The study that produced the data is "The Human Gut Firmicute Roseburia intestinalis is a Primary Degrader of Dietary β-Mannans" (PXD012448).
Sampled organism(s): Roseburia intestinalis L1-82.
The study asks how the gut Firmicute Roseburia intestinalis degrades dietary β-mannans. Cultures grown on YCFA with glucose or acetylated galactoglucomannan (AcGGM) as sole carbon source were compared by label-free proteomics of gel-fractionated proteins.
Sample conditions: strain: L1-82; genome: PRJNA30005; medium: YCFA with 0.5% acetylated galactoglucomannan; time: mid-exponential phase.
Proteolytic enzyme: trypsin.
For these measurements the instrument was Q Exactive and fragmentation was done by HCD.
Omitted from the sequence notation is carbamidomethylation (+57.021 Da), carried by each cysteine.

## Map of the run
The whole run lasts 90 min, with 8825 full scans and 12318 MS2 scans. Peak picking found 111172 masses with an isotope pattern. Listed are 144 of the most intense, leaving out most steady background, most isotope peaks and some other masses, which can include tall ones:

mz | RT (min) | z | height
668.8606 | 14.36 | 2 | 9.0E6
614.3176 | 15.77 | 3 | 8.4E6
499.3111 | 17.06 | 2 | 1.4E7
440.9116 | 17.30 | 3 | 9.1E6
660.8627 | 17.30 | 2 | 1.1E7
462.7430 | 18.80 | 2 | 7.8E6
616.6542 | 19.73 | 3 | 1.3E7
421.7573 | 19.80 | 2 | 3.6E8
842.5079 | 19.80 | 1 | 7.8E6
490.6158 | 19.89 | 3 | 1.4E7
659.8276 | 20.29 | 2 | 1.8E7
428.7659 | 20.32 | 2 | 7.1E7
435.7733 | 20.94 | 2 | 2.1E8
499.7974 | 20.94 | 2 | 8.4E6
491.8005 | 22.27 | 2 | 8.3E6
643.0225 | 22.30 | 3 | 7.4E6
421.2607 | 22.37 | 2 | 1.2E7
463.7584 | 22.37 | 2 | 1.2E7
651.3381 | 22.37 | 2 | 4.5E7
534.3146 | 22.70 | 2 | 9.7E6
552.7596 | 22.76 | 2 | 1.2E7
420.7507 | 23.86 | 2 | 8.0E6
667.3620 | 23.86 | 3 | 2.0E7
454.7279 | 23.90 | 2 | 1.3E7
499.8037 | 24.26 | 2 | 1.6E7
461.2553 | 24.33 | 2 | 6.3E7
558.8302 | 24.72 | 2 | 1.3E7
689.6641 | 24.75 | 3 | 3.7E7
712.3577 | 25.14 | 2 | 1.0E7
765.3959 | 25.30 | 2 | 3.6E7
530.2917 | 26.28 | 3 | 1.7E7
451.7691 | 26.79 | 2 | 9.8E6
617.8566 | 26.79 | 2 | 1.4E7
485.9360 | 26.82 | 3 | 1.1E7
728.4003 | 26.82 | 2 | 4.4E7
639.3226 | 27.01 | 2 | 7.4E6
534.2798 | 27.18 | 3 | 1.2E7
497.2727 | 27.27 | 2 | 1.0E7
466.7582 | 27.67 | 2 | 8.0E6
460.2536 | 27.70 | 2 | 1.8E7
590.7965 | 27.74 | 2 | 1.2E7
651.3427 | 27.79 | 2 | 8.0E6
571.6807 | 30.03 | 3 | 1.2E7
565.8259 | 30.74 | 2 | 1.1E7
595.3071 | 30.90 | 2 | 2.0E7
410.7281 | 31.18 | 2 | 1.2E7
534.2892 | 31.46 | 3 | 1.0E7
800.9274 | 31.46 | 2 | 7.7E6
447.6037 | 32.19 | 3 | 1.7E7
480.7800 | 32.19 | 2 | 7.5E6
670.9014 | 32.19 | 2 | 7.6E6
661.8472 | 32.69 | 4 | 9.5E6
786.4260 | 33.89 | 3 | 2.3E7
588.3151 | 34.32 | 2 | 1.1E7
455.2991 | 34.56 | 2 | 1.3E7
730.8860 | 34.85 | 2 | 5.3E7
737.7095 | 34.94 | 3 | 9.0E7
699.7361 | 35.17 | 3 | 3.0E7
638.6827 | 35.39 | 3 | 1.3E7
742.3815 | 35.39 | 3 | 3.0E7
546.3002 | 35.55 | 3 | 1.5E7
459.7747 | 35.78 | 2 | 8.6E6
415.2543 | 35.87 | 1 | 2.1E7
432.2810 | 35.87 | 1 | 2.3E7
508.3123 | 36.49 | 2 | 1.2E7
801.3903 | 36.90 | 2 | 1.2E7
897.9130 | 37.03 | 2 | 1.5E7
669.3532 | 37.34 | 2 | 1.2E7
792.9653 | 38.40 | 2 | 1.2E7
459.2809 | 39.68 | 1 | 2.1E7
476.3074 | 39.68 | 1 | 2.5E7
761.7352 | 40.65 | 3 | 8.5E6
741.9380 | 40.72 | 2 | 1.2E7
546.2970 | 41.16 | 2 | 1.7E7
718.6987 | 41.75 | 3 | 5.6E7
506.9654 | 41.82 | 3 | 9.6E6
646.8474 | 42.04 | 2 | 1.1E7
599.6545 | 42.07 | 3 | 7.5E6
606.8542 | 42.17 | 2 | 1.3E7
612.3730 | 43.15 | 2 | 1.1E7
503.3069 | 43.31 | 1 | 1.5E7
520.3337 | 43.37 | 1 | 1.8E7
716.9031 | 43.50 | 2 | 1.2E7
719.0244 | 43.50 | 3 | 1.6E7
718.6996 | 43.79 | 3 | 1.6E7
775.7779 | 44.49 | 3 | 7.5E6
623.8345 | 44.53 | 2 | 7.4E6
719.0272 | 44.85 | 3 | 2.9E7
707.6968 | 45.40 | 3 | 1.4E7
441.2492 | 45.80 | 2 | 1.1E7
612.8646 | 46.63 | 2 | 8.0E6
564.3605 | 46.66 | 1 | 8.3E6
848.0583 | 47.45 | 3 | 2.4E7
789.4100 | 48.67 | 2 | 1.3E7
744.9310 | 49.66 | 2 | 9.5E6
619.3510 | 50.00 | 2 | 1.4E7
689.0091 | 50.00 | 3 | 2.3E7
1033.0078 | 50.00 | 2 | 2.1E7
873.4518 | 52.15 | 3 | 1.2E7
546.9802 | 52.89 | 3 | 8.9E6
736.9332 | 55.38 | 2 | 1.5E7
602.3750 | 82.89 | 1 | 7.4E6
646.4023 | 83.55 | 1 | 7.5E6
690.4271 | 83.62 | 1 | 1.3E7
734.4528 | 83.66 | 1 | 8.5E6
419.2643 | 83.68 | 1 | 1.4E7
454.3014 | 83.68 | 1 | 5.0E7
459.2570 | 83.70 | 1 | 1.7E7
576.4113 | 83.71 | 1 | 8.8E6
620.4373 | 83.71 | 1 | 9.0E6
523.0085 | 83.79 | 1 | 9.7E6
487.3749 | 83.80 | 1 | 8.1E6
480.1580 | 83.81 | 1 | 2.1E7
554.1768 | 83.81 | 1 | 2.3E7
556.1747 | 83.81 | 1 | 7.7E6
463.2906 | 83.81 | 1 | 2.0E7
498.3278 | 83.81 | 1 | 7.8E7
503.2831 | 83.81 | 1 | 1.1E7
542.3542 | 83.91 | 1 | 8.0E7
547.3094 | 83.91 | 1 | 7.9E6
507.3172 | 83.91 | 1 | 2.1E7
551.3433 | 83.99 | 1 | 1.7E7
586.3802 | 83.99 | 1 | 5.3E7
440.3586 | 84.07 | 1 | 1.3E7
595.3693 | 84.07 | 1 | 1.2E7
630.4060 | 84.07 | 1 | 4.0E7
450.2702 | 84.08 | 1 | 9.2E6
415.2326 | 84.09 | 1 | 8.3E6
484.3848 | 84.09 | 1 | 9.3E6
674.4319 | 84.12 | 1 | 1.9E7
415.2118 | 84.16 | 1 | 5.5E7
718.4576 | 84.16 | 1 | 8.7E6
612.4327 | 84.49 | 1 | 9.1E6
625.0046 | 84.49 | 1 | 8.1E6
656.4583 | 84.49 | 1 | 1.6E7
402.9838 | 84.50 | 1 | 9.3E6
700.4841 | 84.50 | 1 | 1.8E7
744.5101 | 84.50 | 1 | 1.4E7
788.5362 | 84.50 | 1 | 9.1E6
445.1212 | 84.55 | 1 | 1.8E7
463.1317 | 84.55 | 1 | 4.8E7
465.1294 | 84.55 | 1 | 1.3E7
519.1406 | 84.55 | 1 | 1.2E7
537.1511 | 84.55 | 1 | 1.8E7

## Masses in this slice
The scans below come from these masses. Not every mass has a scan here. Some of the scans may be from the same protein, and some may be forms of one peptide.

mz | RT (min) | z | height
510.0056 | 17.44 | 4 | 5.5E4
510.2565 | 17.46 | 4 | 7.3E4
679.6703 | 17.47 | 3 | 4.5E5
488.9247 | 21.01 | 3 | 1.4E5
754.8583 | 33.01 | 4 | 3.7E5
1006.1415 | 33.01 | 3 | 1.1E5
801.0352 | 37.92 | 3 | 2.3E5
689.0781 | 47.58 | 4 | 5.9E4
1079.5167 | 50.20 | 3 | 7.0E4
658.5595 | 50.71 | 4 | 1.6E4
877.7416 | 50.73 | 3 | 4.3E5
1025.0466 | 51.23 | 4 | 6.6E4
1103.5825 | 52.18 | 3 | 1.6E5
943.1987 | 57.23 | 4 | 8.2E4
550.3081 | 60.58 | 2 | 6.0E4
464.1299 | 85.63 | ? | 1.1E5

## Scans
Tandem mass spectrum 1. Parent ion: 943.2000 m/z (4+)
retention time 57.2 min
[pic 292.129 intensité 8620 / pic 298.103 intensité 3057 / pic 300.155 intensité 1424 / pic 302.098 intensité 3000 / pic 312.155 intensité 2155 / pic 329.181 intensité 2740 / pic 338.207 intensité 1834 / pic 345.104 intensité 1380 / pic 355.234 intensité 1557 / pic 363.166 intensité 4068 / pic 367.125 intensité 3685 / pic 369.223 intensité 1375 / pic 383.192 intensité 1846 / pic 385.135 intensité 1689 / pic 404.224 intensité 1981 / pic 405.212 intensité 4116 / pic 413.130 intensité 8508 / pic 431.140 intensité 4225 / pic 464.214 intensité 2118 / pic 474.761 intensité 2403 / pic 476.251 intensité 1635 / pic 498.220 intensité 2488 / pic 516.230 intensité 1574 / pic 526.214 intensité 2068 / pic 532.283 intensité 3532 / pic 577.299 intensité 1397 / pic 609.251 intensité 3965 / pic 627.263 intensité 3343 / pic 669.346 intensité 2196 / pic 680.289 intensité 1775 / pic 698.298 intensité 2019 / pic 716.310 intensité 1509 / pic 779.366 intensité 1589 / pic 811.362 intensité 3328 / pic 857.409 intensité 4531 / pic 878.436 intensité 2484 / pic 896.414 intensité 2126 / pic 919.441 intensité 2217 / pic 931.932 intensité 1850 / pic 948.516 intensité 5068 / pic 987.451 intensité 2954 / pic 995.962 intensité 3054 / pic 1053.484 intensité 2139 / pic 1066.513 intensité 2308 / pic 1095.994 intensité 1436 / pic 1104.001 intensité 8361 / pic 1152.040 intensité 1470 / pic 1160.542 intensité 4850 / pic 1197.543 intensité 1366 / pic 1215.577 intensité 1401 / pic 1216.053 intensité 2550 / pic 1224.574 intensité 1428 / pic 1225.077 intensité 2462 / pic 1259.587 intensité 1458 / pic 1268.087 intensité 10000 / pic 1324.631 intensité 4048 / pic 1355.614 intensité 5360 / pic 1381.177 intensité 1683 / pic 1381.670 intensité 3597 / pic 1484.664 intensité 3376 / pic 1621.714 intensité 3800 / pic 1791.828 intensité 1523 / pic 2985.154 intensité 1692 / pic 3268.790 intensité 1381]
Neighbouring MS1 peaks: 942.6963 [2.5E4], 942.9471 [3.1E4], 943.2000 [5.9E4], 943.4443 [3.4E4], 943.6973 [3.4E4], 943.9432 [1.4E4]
Fragment ions: 404.22 -> y3+ | 532.28 -> y4+ | 669.35 -> y5+ | 919.44 -> y7+ | 1066.51 -> y8+ | 1197.54 -> y9+ | 1355.61 -> y11+ | 1484.66 -> y12+ | 1621.71 -> y13+ | 811.36 -> y13++ | 1791.83 -> y15+ | 896.41 -> y15++ | 931.93 -> y16++ | 995.96 -> y17++ | 1053.48 -> y18++ | 1104.00 -> y19++ | 1160.54 -> y20++ | 1224.57 -> y21++ | 1268.09 -> y22++ | 1324.63 -> y23++ | 1381.18 -> y24++ | 431.14 -> b4+ | 716.31 -> b7+ | 987.45 -> y17-NH3++ | 1152.04 -> y20-NH3++ | 1216.05 -> y21-NH3++ | 1259.59 -> y22-NH3++ | 298.10 -> b3-H2O+ | 413.13 -> b4-H2O+ | 526.21 -> b5-H2O+ | 627.26 -> b6-H2O+ | 698.30 -> b7-H2O+ | 1215.58 -> b11-H2O+ | 292.13 -> int. YQ | 300.16 -> int. ADL | 302.10 -> int. DAD | 329.18 -> int. LSQ | 355.23 -> int. QLL | 363.17 -> int. AYQ | 405.21 -> int. YQL | 464.21 -> int. TAYQ | 476.25 -> int. AYQL | 1225.08 -> y21++ iso1 | 1381.67 -> y24++ iso1
Sequences that fit:
- EDADLTAYQLLSQITDQAGIHEGTMFSYHQTQR picked at isotope +2 | 98%
From: Arylsulfatase (ROSINTL182_07098, C7GB14)

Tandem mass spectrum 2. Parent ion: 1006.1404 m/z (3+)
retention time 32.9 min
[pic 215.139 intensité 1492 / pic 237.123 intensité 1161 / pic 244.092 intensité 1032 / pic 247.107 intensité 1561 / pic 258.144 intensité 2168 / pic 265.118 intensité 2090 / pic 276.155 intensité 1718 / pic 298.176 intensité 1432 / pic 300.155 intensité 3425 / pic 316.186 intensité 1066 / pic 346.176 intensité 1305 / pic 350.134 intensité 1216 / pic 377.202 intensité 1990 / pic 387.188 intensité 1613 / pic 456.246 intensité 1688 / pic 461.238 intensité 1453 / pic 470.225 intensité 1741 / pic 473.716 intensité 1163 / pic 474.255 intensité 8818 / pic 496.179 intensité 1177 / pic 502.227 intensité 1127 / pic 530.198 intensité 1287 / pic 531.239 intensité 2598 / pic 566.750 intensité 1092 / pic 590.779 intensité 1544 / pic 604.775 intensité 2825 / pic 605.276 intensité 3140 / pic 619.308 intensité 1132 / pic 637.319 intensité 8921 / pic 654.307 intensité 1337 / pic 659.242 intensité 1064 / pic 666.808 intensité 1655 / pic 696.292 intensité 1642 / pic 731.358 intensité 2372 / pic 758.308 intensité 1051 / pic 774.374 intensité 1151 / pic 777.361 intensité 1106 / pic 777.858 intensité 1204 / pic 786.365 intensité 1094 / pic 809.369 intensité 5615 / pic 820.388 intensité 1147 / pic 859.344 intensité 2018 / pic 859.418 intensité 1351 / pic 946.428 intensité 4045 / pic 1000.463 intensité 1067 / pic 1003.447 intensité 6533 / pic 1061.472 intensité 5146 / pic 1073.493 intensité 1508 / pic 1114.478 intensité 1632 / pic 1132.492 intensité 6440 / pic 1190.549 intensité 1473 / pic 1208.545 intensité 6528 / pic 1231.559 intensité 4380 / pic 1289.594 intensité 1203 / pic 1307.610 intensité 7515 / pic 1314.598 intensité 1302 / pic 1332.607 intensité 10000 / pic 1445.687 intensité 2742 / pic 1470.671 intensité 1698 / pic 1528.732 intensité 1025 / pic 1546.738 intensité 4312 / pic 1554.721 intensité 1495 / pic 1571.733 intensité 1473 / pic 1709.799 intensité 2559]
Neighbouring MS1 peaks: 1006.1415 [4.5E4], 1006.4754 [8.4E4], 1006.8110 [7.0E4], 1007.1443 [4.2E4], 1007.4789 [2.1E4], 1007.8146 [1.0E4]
Fragment ions: 276.16 -> y2+ | 377.20 -> y3+ | 474.26 -> y4+ | 637.32 -> y5+ | 809.37 -> y7+ | 946.43 -> y8+ | 473.72 -> y8++ | 1003.45 -> y9+ | 502.23 -> y9++ | 1132.49 -> y10+ | 566.75 -> y10++ | 1231.56 -> y11+ | 1332.61 -> y12+ | 666.81 -> y12++ | 1445.69 -> y13+ | 1546.74 -> y14+ | 1709.80 -> y15+ | 300.16 -> b3+ | 387.19 -> b4+ | 731.36 -> b7+ | 859.42 -> b8+ | 1061.47 -> b10+ | 531.24 -> b10++ | 1208.55 -> b11+ | 604.78 -> b11++ | 1307.61 -> b12+ | 654.31 -> b12++ | 1470.67 -> b13+ | 1571.73 -> b14+ | 786.37 -> b14++ | 1190.55 -> b22++ | 258.14 -> y2-H2O+ | 456.25 -> y4-H2O+ | 619.31 -> y5-H2O+ | 1114.48 -> y10-H2O+ | 1314.60 -> y12-H2O+ | 1528.73 -> y14-H2O+ | 470.23 -> b5-H2O+ | 1289.59 -> b12-H2O+ | 777.36 -> b14-H2O++ | 777.86 -> b14-NH3++ | 1000.46 -> p-NH3+++ | 215.14 -> int. TI | 237.12 -> int. YT-CO | 244.09 -> int. DQ | 247.11 -> int. YT-H2O | 265.12 -> int. YT | 298.18 -> int. TIT-H2O | 316.19 -> int. TIT | 350.13 -> int. SDF | 605.28 -> b11++ iso1
Sequences that fit:
- ALDSTKDQSDFVYTITVEGHGDYPTEK | 99%
From: Arylsulfatase (ROSINTL182_07098, C7GB14)

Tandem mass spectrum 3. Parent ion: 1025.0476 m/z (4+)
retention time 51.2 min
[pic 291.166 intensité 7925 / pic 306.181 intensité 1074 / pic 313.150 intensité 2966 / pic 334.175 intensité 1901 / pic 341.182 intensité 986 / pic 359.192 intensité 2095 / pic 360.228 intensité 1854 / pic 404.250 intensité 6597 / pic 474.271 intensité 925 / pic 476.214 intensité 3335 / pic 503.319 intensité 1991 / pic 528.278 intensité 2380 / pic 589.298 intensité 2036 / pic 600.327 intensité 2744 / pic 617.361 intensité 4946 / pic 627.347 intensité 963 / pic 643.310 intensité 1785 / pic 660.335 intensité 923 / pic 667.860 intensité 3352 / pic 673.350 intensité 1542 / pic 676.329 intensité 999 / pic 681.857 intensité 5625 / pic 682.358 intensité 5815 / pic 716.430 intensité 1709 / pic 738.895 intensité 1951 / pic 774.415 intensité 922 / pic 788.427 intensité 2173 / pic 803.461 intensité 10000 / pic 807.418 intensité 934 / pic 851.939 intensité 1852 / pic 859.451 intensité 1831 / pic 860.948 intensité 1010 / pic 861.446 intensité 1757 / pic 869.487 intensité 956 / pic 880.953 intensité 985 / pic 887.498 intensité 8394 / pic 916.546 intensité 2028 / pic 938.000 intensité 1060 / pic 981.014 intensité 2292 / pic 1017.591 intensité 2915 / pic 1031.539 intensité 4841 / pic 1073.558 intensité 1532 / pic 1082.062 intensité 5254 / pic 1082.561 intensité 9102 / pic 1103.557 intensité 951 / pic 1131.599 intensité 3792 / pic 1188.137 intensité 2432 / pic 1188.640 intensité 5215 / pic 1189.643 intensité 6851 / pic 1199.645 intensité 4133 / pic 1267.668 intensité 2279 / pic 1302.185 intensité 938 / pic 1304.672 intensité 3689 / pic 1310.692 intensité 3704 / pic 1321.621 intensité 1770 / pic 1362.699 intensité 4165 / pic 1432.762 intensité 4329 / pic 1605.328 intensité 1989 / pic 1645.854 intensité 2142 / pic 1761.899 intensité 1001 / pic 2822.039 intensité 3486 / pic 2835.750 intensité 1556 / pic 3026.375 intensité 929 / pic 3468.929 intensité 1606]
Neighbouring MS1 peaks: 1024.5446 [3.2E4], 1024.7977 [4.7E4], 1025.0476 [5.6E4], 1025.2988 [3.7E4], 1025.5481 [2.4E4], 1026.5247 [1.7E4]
Fragment ions: 291.17 -> y3+ | 404.25 -> y4+ | 503.32 -> y5+ | 617.36 -> y6+ | 716.43 -> y7+ | 803.46 -> y8+ | 916.55 -> y9+ | 1017.59 -> y10+ | 1189.64 -> y12+ | 1304.67 -> y13+ | 1432.76 -> y14+ | 880.95 -> y17++ | 981.01 -> y19++ | 1031.54 -> y20++ | 1082.06 -> y21++ | 1131.60 -> y22++ | 1188.14 -> y23++ | 1310.69 -> y26++ | 360.23 -> b3+ | 474.27 -> b4+ | 660.34 -> b6+ | 788.43 -> b7+ | 887.50 -> b8+ | 1199.65 -> b11+ | 600.33 -> b11++ | 1362.70 -> b12+ | 681.86 -> b12++ | 860.95 -> b16++ | 1302.19 -> y26-NH3++ | 643.31 -> b6-NH3+ | 869.49 -> b8-H2O+ | 851.94 -> b16-H2O++ | 313.15 -> int. PTN | 359.19 -> int. ISSA | 476.21 -> int. PTNY | 589.30 -> int. PTNYI | 676.33 -> int. PTNYIS | 682.36 -> b12++ iso1 | 861.45 -> b16++ iso1 | 1082.56 -> y21++ iso1 | 1188.64 -> y23++ iso1
Sequences that fit:
- IFVNGEKVPTNYISSALVTTSLDNVKDGDTISVNVLGSK picked at isotope +2 | 99%
From: Arylsulfatase (ROSINTL182_07098, C7GB14)

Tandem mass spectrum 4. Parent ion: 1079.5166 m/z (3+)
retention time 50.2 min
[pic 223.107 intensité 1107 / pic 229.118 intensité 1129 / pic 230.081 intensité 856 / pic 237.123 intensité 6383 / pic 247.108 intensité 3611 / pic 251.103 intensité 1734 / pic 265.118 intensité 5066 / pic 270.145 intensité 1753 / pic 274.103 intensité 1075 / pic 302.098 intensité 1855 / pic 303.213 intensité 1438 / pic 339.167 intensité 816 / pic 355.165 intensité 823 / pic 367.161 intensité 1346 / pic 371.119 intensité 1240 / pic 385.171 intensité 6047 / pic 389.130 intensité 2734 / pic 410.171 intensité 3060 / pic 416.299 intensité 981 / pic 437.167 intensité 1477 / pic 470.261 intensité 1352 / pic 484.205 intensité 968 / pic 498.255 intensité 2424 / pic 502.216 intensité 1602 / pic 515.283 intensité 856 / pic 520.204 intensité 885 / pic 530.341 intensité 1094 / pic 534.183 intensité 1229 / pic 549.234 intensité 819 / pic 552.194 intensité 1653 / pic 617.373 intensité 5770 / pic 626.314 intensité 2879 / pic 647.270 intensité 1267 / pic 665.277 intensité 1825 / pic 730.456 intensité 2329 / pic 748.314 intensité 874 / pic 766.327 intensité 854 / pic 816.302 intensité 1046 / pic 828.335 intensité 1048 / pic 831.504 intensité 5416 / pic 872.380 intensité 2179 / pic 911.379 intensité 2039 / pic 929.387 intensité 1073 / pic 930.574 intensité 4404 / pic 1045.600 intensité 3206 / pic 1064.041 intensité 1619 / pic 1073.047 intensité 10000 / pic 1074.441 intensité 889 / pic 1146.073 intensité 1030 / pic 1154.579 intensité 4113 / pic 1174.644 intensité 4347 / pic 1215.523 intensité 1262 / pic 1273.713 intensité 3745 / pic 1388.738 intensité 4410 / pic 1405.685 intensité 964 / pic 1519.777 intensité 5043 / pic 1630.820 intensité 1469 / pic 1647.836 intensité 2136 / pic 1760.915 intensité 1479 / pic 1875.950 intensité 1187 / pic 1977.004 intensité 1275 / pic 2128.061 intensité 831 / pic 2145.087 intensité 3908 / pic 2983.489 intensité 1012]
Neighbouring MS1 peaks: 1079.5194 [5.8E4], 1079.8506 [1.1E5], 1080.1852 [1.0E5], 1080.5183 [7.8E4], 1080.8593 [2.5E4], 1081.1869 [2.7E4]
Fragment ions: 303.21 -> y2+ | 416.30 -> y3+ | 530.34 -> y4+ | 617.37 -> y5+ | 730.46 -> y6+ | 831.50 -> y7+ | 930.57 -> y8+ | 1045.60 -> y9+ | 1174.64 -> y10+ | 1273.71 -> y11+ | 1388.74 -> y12+ | 1519.78 -> y13+ | 1647.84 -> y14+ | 1760.92 -> y15+ | 1875.95 -> y16+ | 1977.00 -> y17+ | 2145.09 -> y19+ | 1073.05 -> y19++ | 1154.58 -> y20++ | 265.12 -> b2+ | 816.30 -> b7+ | 929.39 -> b8+ | 1630.82 -> y14-NH3+ | 2128.06 -> y19-NH3+ | 1064.04 -> y19-H2O++ | 1146.07 -> y20-NH3++ | 247.11 -> b2-H2O+ | 410.17 -> b3-H2O+ | 911.38 -> b8-H2O+ | 1074.44 -> b9-H2O+ | 237.12 -> a2+ | 223.11 -> int. YS-CO | 229.12 -> int. DL | 251.10 -> int. YS | 270.15 -> int. PAT | 274.10 -> int. SGE | 302.10 -> int. GED | 385.17 -> int. PATD | 389.13 -> int. SGED | 437.17 -> int. YSGE | 498.26 -> int. PATDL | 626.31 -> int. PATDLQ
Sequences that fit:
- YTYSGEDLYPATDLQMDVEDVTISNIRK | 70%
- YTYSGEDLYPATDLQMDVEDVTISNLRK | 25%
From: Arylsulfatase (ROSINTL182_07098, C7GB14)

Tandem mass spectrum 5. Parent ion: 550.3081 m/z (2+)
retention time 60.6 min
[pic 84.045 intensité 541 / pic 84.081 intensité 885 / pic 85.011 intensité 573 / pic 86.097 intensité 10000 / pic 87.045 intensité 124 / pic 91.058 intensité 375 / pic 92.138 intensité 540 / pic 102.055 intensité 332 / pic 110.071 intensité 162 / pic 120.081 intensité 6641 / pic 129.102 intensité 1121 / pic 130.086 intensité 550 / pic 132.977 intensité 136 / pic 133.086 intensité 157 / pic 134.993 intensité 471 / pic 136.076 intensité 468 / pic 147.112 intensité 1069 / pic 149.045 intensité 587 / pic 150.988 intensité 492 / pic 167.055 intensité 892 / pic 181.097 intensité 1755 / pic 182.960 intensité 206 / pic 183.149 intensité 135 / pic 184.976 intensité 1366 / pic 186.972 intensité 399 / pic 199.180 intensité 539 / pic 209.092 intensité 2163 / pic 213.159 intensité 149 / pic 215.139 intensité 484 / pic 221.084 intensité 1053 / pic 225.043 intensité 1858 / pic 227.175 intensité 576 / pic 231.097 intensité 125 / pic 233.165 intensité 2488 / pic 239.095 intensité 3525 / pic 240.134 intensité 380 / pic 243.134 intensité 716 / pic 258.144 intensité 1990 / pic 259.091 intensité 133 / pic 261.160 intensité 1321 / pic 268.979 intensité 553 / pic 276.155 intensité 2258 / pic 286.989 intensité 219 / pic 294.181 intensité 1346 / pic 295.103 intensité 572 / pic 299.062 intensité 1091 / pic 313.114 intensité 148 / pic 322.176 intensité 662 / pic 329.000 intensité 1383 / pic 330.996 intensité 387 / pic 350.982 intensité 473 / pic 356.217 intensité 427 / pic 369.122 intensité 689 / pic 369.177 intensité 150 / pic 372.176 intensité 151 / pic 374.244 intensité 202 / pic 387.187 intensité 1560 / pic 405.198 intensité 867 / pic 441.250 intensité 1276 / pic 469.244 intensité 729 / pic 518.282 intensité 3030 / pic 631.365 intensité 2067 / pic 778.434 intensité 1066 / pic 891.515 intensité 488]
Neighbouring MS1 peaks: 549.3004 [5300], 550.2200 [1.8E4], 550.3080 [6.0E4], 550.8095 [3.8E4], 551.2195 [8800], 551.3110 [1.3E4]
Fragment ions: 147.11 -> y1+ | 276.16 -> y2+ | 405.20 -> y3+ | 518.28 -> y4+ | 631.37 -> y5+ | 778.43 -> y6+ | 891.52 -> y7+ | 209.09 -> b2+ | 322.18 -> b3+ | 469.24 -> b4+ | 129.10 -> y1-H2O+ | 130.09 -> y1-NH3+ | 258.14 -> y2-H2O+ | 387.19 -> y3-H2O+ | 84.05 -> a1+ | 181.10 -> a2+ | 294.18 -> a3+ | 441.25 -> a4+ | 199.18 -> int. IL-CO | 215.14 -> int. LE-CO | 227.18 -> int. IL | 231.10 -> int. EE-CO | 233.17 -> int. LF-CO | 243.13 -> int. LE | 259.09 -> int. EE | 261.16 -> int. LF | 356.22 -> int. ILE | 372.18 -> int. LEE | 374.24 -> int. LFI | 84.08 -> imm. K-NH3 | 86.10 -> imm. L/I | 102.06 -> imm. E | 120.08 -> imm. F
Sequences that fit:
- [-17.0265]-QPLFILEEK | 99%
From: Aminopeptidase (RIL182_03091, C7GEY3)

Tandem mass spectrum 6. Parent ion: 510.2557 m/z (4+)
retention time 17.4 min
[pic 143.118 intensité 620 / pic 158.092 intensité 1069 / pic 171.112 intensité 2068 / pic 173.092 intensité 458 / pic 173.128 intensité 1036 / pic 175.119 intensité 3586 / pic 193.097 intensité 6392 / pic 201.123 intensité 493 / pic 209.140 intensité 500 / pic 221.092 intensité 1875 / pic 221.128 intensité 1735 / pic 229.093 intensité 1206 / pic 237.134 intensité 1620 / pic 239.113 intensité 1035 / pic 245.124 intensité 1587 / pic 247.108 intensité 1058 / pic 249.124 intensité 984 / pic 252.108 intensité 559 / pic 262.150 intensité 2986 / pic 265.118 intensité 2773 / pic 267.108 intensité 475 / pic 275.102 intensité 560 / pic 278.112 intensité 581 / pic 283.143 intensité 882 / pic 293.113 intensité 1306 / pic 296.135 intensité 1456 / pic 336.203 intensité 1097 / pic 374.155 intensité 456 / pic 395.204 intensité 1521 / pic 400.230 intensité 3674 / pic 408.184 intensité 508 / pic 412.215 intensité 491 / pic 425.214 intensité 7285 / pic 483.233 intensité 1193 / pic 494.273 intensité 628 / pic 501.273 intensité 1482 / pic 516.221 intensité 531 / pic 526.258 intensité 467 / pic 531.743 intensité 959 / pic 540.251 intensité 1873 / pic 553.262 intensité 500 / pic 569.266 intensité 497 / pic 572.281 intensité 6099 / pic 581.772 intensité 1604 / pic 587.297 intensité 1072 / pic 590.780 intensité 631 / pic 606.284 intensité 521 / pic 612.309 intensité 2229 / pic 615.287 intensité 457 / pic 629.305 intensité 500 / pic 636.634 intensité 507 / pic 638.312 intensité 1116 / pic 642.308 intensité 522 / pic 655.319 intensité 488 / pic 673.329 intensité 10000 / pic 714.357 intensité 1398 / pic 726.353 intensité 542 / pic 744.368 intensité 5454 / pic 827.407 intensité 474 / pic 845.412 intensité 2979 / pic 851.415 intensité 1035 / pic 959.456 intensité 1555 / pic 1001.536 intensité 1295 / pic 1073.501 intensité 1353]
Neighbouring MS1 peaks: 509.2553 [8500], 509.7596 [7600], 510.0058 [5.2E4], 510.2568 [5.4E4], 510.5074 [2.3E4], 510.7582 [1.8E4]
Fragment ions: 175.12 -> y1+ | 262.15 -> y2+ | 425.21 -> y3+ | 572.28 -> y4+ | 673.33 -> y5+ | 744.37 -> y6+ | 845.41 -> y7+ | 959.46 -> y8+ | 1073.50 -> y9+ | 655.32 -> y11++ | 171.11 -> b2+ | 629.31 -> b6+ | 158.09 -> y1-NH3+ | 245.12 -> y2-NH3+ | 408.18 -> y3-NH3+ | 726.35 -> y6-H2O+ | 827.41 -> y7-H2O+ | 638.31 -> b12-H2O++ | 143.12 -> a2+ | 173.09 -> int. TA | 193.10 -> int. GY-CO | 209.14 -> int. HV-CO | 221.09 -> int. GY | 221.13 -> int. TF-CO | 229.09 -> int. NN | 237.13 -> int. HV | 239.11 -> int. TH | 249.12 -> int. TF | 252.11 -> int. HN | 278.11 -> int. GYG | 296.14 -> int. GTH | 336.20 -> int. HVV | 395.20 -> int. GTHV
Sequences that fit:
- IGYGTHVVHNNTATFYSR picked at isotope +1 | 99%
From: Arylsulfatase (ROSINTL182_07098, C7GB14)

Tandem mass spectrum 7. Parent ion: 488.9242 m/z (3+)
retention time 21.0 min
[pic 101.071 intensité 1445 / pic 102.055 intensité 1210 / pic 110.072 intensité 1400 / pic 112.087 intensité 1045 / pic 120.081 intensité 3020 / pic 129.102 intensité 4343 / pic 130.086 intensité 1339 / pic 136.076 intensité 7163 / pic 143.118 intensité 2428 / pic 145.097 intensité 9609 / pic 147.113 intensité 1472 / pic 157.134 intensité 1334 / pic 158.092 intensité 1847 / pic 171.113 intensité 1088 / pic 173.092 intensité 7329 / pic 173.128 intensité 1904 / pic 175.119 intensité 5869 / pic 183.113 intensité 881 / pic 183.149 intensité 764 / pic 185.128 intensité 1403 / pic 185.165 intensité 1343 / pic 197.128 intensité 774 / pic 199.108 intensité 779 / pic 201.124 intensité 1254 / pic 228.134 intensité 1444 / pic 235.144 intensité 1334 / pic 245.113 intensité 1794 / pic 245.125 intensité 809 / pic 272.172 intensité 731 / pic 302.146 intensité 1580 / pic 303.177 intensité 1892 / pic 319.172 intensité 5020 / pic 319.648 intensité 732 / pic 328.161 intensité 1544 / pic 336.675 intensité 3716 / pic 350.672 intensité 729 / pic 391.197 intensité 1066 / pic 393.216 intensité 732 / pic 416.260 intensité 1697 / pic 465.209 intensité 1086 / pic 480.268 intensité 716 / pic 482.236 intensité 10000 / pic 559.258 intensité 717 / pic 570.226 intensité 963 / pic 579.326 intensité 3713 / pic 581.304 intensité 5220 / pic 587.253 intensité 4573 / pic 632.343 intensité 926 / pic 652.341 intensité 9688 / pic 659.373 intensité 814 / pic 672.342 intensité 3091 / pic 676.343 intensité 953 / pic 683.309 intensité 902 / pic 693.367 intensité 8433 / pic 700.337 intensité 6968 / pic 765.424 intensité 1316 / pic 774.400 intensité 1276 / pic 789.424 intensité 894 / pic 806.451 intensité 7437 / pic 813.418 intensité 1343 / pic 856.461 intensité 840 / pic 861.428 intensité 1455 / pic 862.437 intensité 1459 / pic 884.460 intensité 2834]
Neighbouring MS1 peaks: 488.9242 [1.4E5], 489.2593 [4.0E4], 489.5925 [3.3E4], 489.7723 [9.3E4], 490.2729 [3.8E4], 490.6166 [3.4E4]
Fragment ions: 175.12 -> y1+ | 319.17 -> y3+ | 482.24 -> y4+ | 581.30 -> y5+ | 652.34 -> y6+ | 765.42 -> y7+ | 632.34 -> y11++ | 587.25 -> b5+ | 700.34 -> b6+ | 350.67 -> b6++ | 813.42 -> b7+ | 884.46 -> b8+ | 158.09 -> y1-NH3+ | 245.13 -> y2-NH3+ | 302.15 -> y3-NH3+ | 465.21 -> y4-NH3+ | 570.23 -> b5-NH3+ | 683.31 -> b6-NH3+ | 559.26 -> a5+ | 672.34 -> a6+ | 856.46 -> a8+ | 143.12 -> int. AV-CO | 157.13 -> int. LA-CO | 171.11 -> int. AV | 185.13 -> int. LA | 228.13 -> int. NI | 391.20 -> int. AVYG | 112.09 -> imm. R-NH3 | 136.08 -> imm. Y
Sequences that fit:
- NSDRNILAVYGSR | 99%
From: Arylsulfatase (ROSINTL182_07098, C7GB14)
Likely interfering peptide: TALNYLQR (2+, m/z 489.77): 173.09 -> b2+ | 303.18 -> y2+ | 416.26 -> y3+ | 579.33 -> y4+ | 693.37 -> y5+ | 806.45 -> y6+

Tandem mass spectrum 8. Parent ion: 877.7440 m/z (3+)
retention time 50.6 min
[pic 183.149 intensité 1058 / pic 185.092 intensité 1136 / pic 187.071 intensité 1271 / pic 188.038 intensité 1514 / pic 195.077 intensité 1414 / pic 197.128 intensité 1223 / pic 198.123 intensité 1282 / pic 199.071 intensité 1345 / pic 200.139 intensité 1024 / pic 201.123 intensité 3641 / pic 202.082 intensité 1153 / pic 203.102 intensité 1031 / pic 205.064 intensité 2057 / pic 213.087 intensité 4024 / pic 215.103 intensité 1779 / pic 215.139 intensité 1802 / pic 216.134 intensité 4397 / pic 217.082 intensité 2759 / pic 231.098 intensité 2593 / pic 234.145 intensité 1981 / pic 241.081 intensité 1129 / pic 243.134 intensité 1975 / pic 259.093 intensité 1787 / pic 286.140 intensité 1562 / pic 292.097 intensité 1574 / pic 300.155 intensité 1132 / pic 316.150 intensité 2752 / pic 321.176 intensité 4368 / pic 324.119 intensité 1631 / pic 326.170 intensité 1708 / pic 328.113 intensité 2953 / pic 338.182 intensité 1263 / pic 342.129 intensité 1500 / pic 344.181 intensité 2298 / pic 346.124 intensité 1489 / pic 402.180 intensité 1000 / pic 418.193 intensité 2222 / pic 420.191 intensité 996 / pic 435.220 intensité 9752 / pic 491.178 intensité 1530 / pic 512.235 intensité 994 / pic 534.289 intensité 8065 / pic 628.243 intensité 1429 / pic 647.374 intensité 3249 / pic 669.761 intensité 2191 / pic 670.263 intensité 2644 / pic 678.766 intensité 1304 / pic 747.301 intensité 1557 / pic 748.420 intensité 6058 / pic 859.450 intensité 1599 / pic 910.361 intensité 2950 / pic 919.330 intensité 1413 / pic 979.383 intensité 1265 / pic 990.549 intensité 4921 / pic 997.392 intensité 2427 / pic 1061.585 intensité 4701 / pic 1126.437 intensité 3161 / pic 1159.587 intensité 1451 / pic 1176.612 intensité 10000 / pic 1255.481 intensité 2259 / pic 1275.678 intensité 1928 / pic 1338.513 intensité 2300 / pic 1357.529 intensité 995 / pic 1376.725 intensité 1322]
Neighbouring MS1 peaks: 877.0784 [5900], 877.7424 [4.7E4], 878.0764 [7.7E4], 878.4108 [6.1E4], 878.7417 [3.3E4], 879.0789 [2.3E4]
Fragment ions: 234.15 -> y2+ | 321.18 -> y3+ | 435.22 -> y4+ | 534.29 -> y5+ | 647.37 -> y6+ | 748.42 -> y7+ | 990.55 -> y9+ | 1061.59 -> y10+ | 1176.61 -> y11+ | 1275.68 -> y12+ | 1376.73 -> y13+ | 205.06 -> b2+ | 292.10 -> b3+ | 420.19 -> b4+ | 747.30 -> b7+ | 910.36 -> b8+ | 997.39 -> b9+ | 1126.44 -> b10+ | 1255.48 -> b11+ | 628.24 -> b11++ | 678.77 -> b12++ | 216.13 -> y2-H2O+ | 418.19 -> y4-NH3+ | 859.45 -> y8-H2O+ | 1159.59 -> y11-NH3+ | 402.18 -> b4-H2O+ | 979.38 -> b9-H2O+ | 1338.51 -> b12-H2O+ | 669.76 -> b12-H2O++ | 185.09 -> int. PD-CO | 187.07 -> int. DA | 197.13 -> int. TL-H2O | 199.07 -> int. SE-H2O | 201.12 -> int. TV | 202.08 -> int. NS | 203.10 -> int. ET-CO | 213.09 -> int. PD | 215.10 -> int. VD | 215.14 -> int. TL | 217.08 -> int. SE | 231.10 -> int. ET | 241.08 -> int. EE-H2O | 243.13 -> int. IE | 259.09 -> int. EE | 286.14 -> int. VDA | 300.16 -> int. DAI | 316.15 -> int. TVD | 326.17 -> int. IET-H2O | 328.11 -> int. PDD | 344.18 -> int. IET | 346.12 -> int. SEE | 491.18 -> int. PDDY | 670.26 -> b12-H2O++ iso1
Sequences that fit:
- GM[+15.9949]SKPDDYSEETVDAIETLVNSSK | 99%
From: Arylsulfatase (ROSINTL182_07098, C7GB14)

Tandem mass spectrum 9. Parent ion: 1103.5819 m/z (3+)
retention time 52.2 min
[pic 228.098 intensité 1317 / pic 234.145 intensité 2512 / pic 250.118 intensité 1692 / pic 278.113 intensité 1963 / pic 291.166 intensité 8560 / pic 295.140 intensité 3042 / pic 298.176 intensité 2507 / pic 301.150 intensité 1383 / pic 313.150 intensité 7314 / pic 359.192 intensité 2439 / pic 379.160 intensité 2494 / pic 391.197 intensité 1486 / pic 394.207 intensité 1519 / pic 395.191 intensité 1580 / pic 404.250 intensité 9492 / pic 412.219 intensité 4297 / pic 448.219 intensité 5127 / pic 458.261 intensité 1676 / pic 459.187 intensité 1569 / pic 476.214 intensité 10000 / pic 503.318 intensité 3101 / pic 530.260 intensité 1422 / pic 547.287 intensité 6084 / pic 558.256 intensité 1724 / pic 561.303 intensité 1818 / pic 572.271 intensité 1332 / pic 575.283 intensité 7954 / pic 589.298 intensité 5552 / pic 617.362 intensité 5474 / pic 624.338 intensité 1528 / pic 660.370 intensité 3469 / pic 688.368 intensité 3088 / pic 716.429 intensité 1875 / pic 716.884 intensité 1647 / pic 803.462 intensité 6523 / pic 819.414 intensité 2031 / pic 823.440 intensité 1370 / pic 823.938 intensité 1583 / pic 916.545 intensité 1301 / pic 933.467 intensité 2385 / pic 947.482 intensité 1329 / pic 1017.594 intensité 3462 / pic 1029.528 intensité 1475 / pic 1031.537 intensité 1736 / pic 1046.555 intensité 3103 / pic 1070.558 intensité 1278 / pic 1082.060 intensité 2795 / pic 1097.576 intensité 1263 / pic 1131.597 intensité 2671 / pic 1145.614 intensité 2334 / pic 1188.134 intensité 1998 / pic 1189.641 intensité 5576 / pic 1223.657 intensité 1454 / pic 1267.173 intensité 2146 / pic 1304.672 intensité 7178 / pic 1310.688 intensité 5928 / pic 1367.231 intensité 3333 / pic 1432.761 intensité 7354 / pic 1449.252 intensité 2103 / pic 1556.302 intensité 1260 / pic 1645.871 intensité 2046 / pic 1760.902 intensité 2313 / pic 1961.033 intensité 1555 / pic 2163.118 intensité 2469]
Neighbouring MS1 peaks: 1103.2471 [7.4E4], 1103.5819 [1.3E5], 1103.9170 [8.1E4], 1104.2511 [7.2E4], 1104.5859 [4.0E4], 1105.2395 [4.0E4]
Fragment ions: 234.15 -> y2+ | 291.17 -> y3+ | 404.25 -> y4+ | 503.32 -> y5+ | 617.36 -> y6+ | 716.43 -> y7+ | 803.46 -> y8+ | 916.55 -> y9+ | 1017.59 -> y10+ | 1189.64 -> y12+ | 1304.67 -> y13+ | 1432.76 -> y14+ | 716.88 -> y14++ | 1645.87 -> y16+ | 823.44 -> y16++ | 1760.90 -> y17+ | 1961.03 -> y19+ | 1031.54 -> y20++ | 2163.12 -> y21+ | 1082.06 -> y21++ | 1131.60 -> y22++ | 1188.13 -> y23++ | 1223.66 -> y24++ | 1267.17 -> y25++ | 1310.69 -> y26++ | 1367.23 -> y27++ | 1556.30 -> y30++ | 298.18 -> b3+ | 412.22 -> b4+ | 575.28 -> b5+ | 688.37 -> b6+ | 933.47 -> b9+ | 1046.56 -> b10+ | 1145.61 -> b11+ | 394.21 -> b4-H2O+ | 395.19 -> b4-NH3+ | 558.26 -> b5-NH3+ | 1029.53 -> b10-NH3+ | 547.29 -> a5+ | 660.37 -> a6+ | 1097.58 -> p-NH3+++ | 250.12 -> int. NY-CO | 278.11 -> int. NY | 295.14 -> int. PTN-H2O | 301.15 -> int. KDG | 313.15 -> int. PTN | 359.19 -> int. ISSA | 379.16 -> int. TNY | 391.20 -> int. NYI | 476.21 -> int. PTNY | 589.30 -> int. PTNYI | 823.94 -> y16++ iso1
Sequences that fit:
- VPTNYISSALVTTSLDNVKDGDTISVNVLGSK picked at isotope +1 | 99%
From: Arylsulfatase (ROSINTL182_07098, C7GB14)

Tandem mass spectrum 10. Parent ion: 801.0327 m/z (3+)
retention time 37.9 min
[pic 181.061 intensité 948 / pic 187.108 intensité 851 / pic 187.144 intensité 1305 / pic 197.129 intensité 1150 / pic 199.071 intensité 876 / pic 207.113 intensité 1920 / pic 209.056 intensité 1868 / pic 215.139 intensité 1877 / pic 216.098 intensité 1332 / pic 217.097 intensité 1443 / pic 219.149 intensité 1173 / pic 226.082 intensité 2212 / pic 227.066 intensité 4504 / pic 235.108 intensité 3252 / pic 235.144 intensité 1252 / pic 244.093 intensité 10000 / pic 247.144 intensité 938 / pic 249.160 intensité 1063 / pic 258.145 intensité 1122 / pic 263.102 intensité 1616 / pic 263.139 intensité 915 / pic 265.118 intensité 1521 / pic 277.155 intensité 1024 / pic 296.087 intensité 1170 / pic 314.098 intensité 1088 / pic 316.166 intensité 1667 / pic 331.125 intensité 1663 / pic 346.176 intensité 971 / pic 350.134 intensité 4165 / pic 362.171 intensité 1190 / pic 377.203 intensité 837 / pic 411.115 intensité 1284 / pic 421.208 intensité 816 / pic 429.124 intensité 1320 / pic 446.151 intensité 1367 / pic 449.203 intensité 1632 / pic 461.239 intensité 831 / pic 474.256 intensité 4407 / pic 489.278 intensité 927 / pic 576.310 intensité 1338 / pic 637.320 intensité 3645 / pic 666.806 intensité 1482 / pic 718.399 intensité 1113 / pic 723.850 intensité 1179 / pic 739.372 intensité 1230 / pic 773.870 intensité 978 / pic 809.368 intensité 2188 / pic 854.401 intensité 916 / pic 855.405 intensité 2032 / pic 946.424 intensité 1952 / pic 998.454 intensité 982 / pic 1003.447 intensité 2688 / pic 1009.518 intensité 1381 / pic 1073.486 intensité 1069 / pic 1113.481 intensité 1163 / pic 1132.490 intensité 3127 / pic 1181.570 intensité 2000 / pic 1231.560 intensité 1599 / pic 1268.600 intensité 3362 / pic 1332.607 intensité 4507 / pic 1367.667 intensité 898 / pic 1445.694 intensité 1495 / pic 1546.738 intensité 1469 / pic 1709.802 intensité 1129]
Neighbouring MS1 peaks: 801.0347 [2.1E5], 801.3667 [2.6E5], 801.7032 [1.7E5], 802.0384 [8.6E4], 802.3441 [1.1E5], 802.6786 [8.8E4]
Compared with scan 2, this peptide measures about 615.32 Da lighter. Shared peaks include that scan's y9+, y10+, y11+, y12+, y12++, y13+, y14+ and y15+. Moved by the same mass: that scan's b8+ to 244.09 (b2+ here), b10+ to 446.15 (b4+ here).
Fragment ions: 377.20 -> y3+ | 474.26 -> y4+ | 637.32 -> y5+ | 809.37 -> y7+ | 946.42 -> y8+ | 1003.45 -> y9+ | 1132.49 -> y10+ | 1231.56 -> y11+ | 1332.61 -> y12+ | 666.81 -> y12++ | 1445.69 -> y13+ | 1546.74 -> y14+ | 773.87 -> y14++ | 1709.80 -> y15+ | 855.41 -> y15++ | 244.09 -> b2+ | 331.13 -> b3+ | 446.15 -> b4+ | 258.15 -> y2-H2O+ | 226.08 -> b2-H2O+ | 227.07 -> b2-NH3+ | 314.10 -> b3-NH3+ | 429.12 -> b4-NH3+ | 216.10 -> a2+ | 187.14 -> int. TI-CO | 197.13 -> int. TI-H2O | 215.14 -> int. TI | 219.15 -> int. FV-CO | 235.11 -> int. DF-CO | 235.14 -> int. VY-CO | 247.14 -> int. FV | 263.10 -> int. DF | 263.14 -> int. VY | 265.12 -> int. YT | 350.13 -> int. SDF | 362.17 -> int. DFV | 449.20 -> int. SDFV
Sequences that fit:
- DQSDFVYTITVEGHGDYPTEK | 99%
From: Arylsulfatase (ROSINTL182_07098, C7GB14)

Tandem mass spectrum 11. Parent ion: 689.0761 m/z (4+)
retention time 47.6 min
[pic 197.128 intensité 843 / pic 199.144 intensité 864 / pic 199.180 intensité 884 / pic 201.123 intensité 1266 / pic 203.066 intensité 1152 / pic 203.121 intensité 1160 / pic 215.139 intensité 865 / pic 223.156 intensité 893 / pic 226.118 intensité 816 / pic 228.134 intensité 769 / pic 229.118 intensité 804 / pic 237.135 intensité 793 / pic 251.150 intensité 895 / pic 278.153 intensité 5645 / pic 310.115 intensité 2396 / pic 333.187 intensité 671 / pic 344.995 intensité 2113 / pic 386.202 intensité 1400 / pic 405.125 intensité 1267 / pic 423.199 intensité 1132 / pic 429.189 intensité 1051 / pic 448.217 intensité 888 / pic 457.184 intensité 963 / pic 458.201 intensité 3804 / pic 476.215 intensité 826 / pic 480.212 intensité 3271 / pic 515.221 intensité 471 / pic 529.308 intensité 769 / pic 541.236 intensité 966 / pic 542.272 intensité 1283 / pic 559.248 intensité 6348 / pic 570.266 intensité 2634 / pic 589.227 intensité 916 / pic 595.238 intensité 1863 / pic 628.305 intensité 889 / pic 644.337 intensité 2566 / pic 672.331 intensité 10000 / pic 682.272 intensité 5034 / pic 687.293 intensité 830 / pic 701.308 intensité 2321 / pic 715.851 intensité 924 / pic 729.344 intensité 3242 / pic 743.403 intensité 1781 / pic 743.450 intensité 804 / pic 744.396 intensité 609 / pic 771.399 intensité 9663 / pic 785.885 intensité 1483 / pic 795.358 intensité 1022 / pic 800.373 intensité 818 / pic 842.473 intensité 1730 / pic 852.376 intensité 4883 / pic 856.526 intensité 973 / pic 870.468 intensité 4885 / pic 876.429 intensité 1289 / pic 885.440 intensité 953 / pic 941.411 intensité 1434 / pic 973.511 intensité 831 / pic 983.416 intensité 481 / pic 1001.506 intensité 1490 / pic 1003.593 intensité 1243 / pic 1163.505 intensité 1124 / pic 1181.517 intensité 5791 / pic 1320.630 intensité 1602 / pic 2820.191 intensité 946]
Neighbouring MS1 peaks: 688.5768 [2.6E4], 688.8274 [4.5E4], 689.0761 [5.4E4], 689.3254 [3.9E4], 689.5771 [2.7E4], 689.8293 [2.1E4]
Fragment ions: 278.15 -> y2+ | 480.21 -> y4+ | 595.24 -> y5+ | 682.27 -> y6+ | 795.36 -> y7+ | 852.38 -> y8+ | 983.42 -> y9+ | 1181.52 -> y11+ | 941.41 -> y17++ | 458.20 -> b4+ | 559.25 -> b5+ | 672.33 -> b6+ | 771.40 -> b7+ | 386.20 -> b7++ | 870.47 -> b8+ | 1001.51 -> b9+ | 1320.63 -> b12+ | 729.34 -> b13++ | 785.89 -> b14++ | 1163.51 -> y11-H2O+ | 541.24 -> b5-H2O+ | 876.43 -> b16-NH3++ | 644.34 -> a6+ | 743.40 -> a7+ | 842.47 -> a8+ | 973.51 -> a9+ | 197.13 -> int. TI-H2O | 199.14 -> int. VV | 201.12 -> int. LS | 203.07 -> int. SD | 215.14 -> int. TI | 223.16 -> int. HL-CO | 251.15 -> int. HL | 310.12 -> int. GDH | 405.13 -> int. SDSD | 423.20 -> int. GDHL | 457.18 -> int. FGDH
Sequences that fit:
- RGEDTIVVMFGDHLPTMGLSDSDMK picked at isotope +2 | 99%
From: Arylsulfatase (ROSINTL182_07098, C7GB14)

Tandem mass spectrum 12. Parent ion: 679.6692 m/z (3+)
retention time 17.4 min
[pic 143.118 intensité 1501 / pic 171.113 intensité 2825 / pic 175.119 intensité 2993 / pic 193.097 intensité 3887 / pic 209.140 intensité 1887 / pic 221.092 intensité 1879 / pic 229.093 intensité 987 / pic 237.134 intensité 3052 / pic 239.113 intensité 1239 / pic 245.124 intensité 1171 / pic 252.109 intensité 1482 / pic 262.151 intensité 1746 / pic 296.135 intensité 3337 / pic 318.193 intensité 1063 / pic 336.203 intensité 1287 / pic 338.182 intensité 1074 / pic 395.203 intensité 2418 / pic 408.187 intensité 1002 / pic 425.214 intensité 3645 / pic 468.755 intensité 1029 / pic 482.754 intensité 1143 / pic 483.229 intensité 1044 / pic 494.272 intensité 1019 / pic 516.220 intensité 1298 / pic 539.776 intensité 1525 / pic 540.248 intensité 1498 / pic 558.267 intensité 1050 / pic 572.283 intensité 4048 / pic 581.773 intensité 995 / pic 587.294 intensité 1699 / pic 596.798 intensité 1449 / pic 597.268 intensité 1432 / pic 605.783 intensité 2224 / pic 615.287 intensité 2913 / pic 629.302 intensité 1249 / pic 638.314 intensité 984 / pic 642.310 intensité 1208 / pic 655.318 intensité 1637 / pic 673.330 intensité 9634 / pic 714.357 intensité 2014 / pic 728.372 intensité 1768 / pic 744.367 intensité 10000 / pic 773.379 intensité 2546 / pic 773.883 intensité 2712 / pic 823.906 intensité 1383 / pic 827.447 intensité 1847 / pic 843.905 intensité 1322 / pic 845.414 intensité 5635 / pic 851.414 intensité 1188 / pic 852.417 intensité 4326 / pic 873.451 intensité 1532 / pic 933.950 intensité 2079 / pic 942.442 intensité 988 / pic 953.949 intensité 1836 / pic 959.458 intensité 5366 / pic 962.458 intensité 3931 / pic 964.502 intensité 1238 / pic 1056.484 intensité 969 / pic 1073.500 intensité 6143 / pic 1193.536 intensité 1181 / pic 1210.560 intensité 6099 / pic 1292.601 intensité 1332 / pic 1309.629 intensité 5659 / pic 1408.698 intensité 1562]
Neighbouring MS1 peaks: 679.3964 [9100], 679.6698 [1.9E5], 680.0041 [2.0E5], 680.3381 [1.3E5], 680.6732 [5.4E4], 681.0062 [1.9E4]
Fragment ions: 175.12 -> y1+ | 262.15 -> y2+ | 425.21 -> y3+ | 572.28 -> y4+ | 673.33 -> y5+ | 744.37 -> y6+ | 845.41 -> y7+ | 959.46 -> y8+ | 1073.50 -> y9+ | 1210.56 -> y10+ | 605.78 -> y10++ | 1309.63 -> y11+ | 655.32 -> y11++ | 1408.70 -> y12+ | 773.38 -> y13++ | 823.91 -> y14++ | 852.42 -> y15++ | 933.95 -> y16++ | 962.46 -> y17++ | 171.11 -> b2+ | 629.30 -> b6+ | 728.37 -> b7+ | 827.45 -> b8+ | 964.50 -> b9+ | 482.75 -> b9++ | 539.78 -> b10++ | 596.80 -> b11++ | 245.12 -> y2-NH3+ | 408.19 -> y3-NH3+ | 1193.54 -> y10-NH3+ | 597.27 -> y10-NH3++ | 1292.60 -> y11-NH3+ | 843.91 -> y15-NH3++ | 953.95 -> y17-NH3++ | 638.31 -> b12-H2O++ | 143.12 -> a2+ | 193.10 -> int. GY-CO | 209.14 -> int. HV-CO | 221.09 -> int. GY | 229.09 -> int. NN | 237.13 -> int. HV | 239.11 -> int. TH | 252.11 -> int. HN | 296.14 -> int. GTH | 336.20 -> int. HVV | 338.18 -> int. THV | 395.20 -> int. GTHV | 773.88 -> y13++ iso1
Sequences that fit:
- IGYGTHVVHNNTATFYSR | 99%
From: Arylsulfatase (ROSINTL182_07098, C7GB14)

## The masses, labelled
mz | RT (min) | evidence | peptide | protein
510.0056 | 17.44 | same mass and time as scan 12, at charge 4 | IGYGTHVVHNNTATFYSR | Arylsulfatase (C7GB14)
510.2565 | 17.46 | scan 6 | IGYGTHVVHNNTATFYSR picked at isotope +1 | Arylsulfatase (C7GB14)
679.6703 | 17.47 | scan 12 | IGYGTHVVHNNTATFYSR | Arylsulfatase (C7GB14)
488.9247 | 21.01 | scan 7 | NSDRNILAVYGSR | Arylsulfatase (C7GB14)
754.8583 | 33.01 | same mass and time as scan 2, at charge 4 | ALDSTKDQSDFVYTITVEGHGDYPTEK | Arylsulfatase (C7GB14)
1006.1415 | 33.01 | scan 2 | ALDSTKDQSDFVYTITVEGHGDYPTEK | Arylsulfatase (C7GB14)
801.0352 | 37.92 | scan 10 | DQSDFVYTITVEGHGDYPTEK | Arylsulfatase (C7GB14)
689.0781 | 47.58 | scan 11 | RGEDTIVVMFGDHLPTMGLSDSDMK picked at isotope +2 | Arylsulfatase (C7GB14)
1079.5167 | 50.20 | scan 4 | YTYSGEDLYPATDLQMDVEDVTISNIRK (I or L uncertain) | Arylsulfatase (C7GB14)
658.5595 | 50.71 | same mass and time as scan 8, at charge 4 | GM[+15.9949]SKPDDYSEETVDAIETLVNSSK | Arylsulfatase (C7GB14)
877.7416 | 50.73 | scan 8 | GM[+15.9949]SKPDDYSEETVDAIETLVNSSK | Arylsulfatase (C7GB14)
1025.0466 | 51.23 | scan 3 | IFVNGEKVPTNYISSALVTTSLDNVKDGDTISVNVLGSK picked at isotope +2 | Arylsulfatase (C7GB14)
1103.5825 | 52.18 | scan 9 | VPTNYISSALVTTSLDNVKDGDTISVNVLGSK picked at isotope +1 | Arylsulfatase (C7GB14)
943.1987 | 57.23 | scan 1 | EDADLTAYQLLSQITDQAGIHEGTMFSYHQTQR picked at isotope +2 | Arylsulfatase (C7GB14)
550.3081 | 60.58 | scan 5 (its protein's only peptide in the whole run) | [-17.0265]-QPLFILEEK | Aminopeptidase (C7GEY3) (rests on one peptide)
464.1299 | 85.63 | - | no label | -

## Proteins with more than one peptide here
- Scans 1, 2, 3, 4, 6, 7, 8, 9, 10, 11 and 12: 10 peptides of Arylsulfatase (ROSINTL182_07098, C7GB14). These scans cover residues 244-267, 370-387, 429-455, 500-524, 544-576, 598-638 and 645-683 of its 811 residues.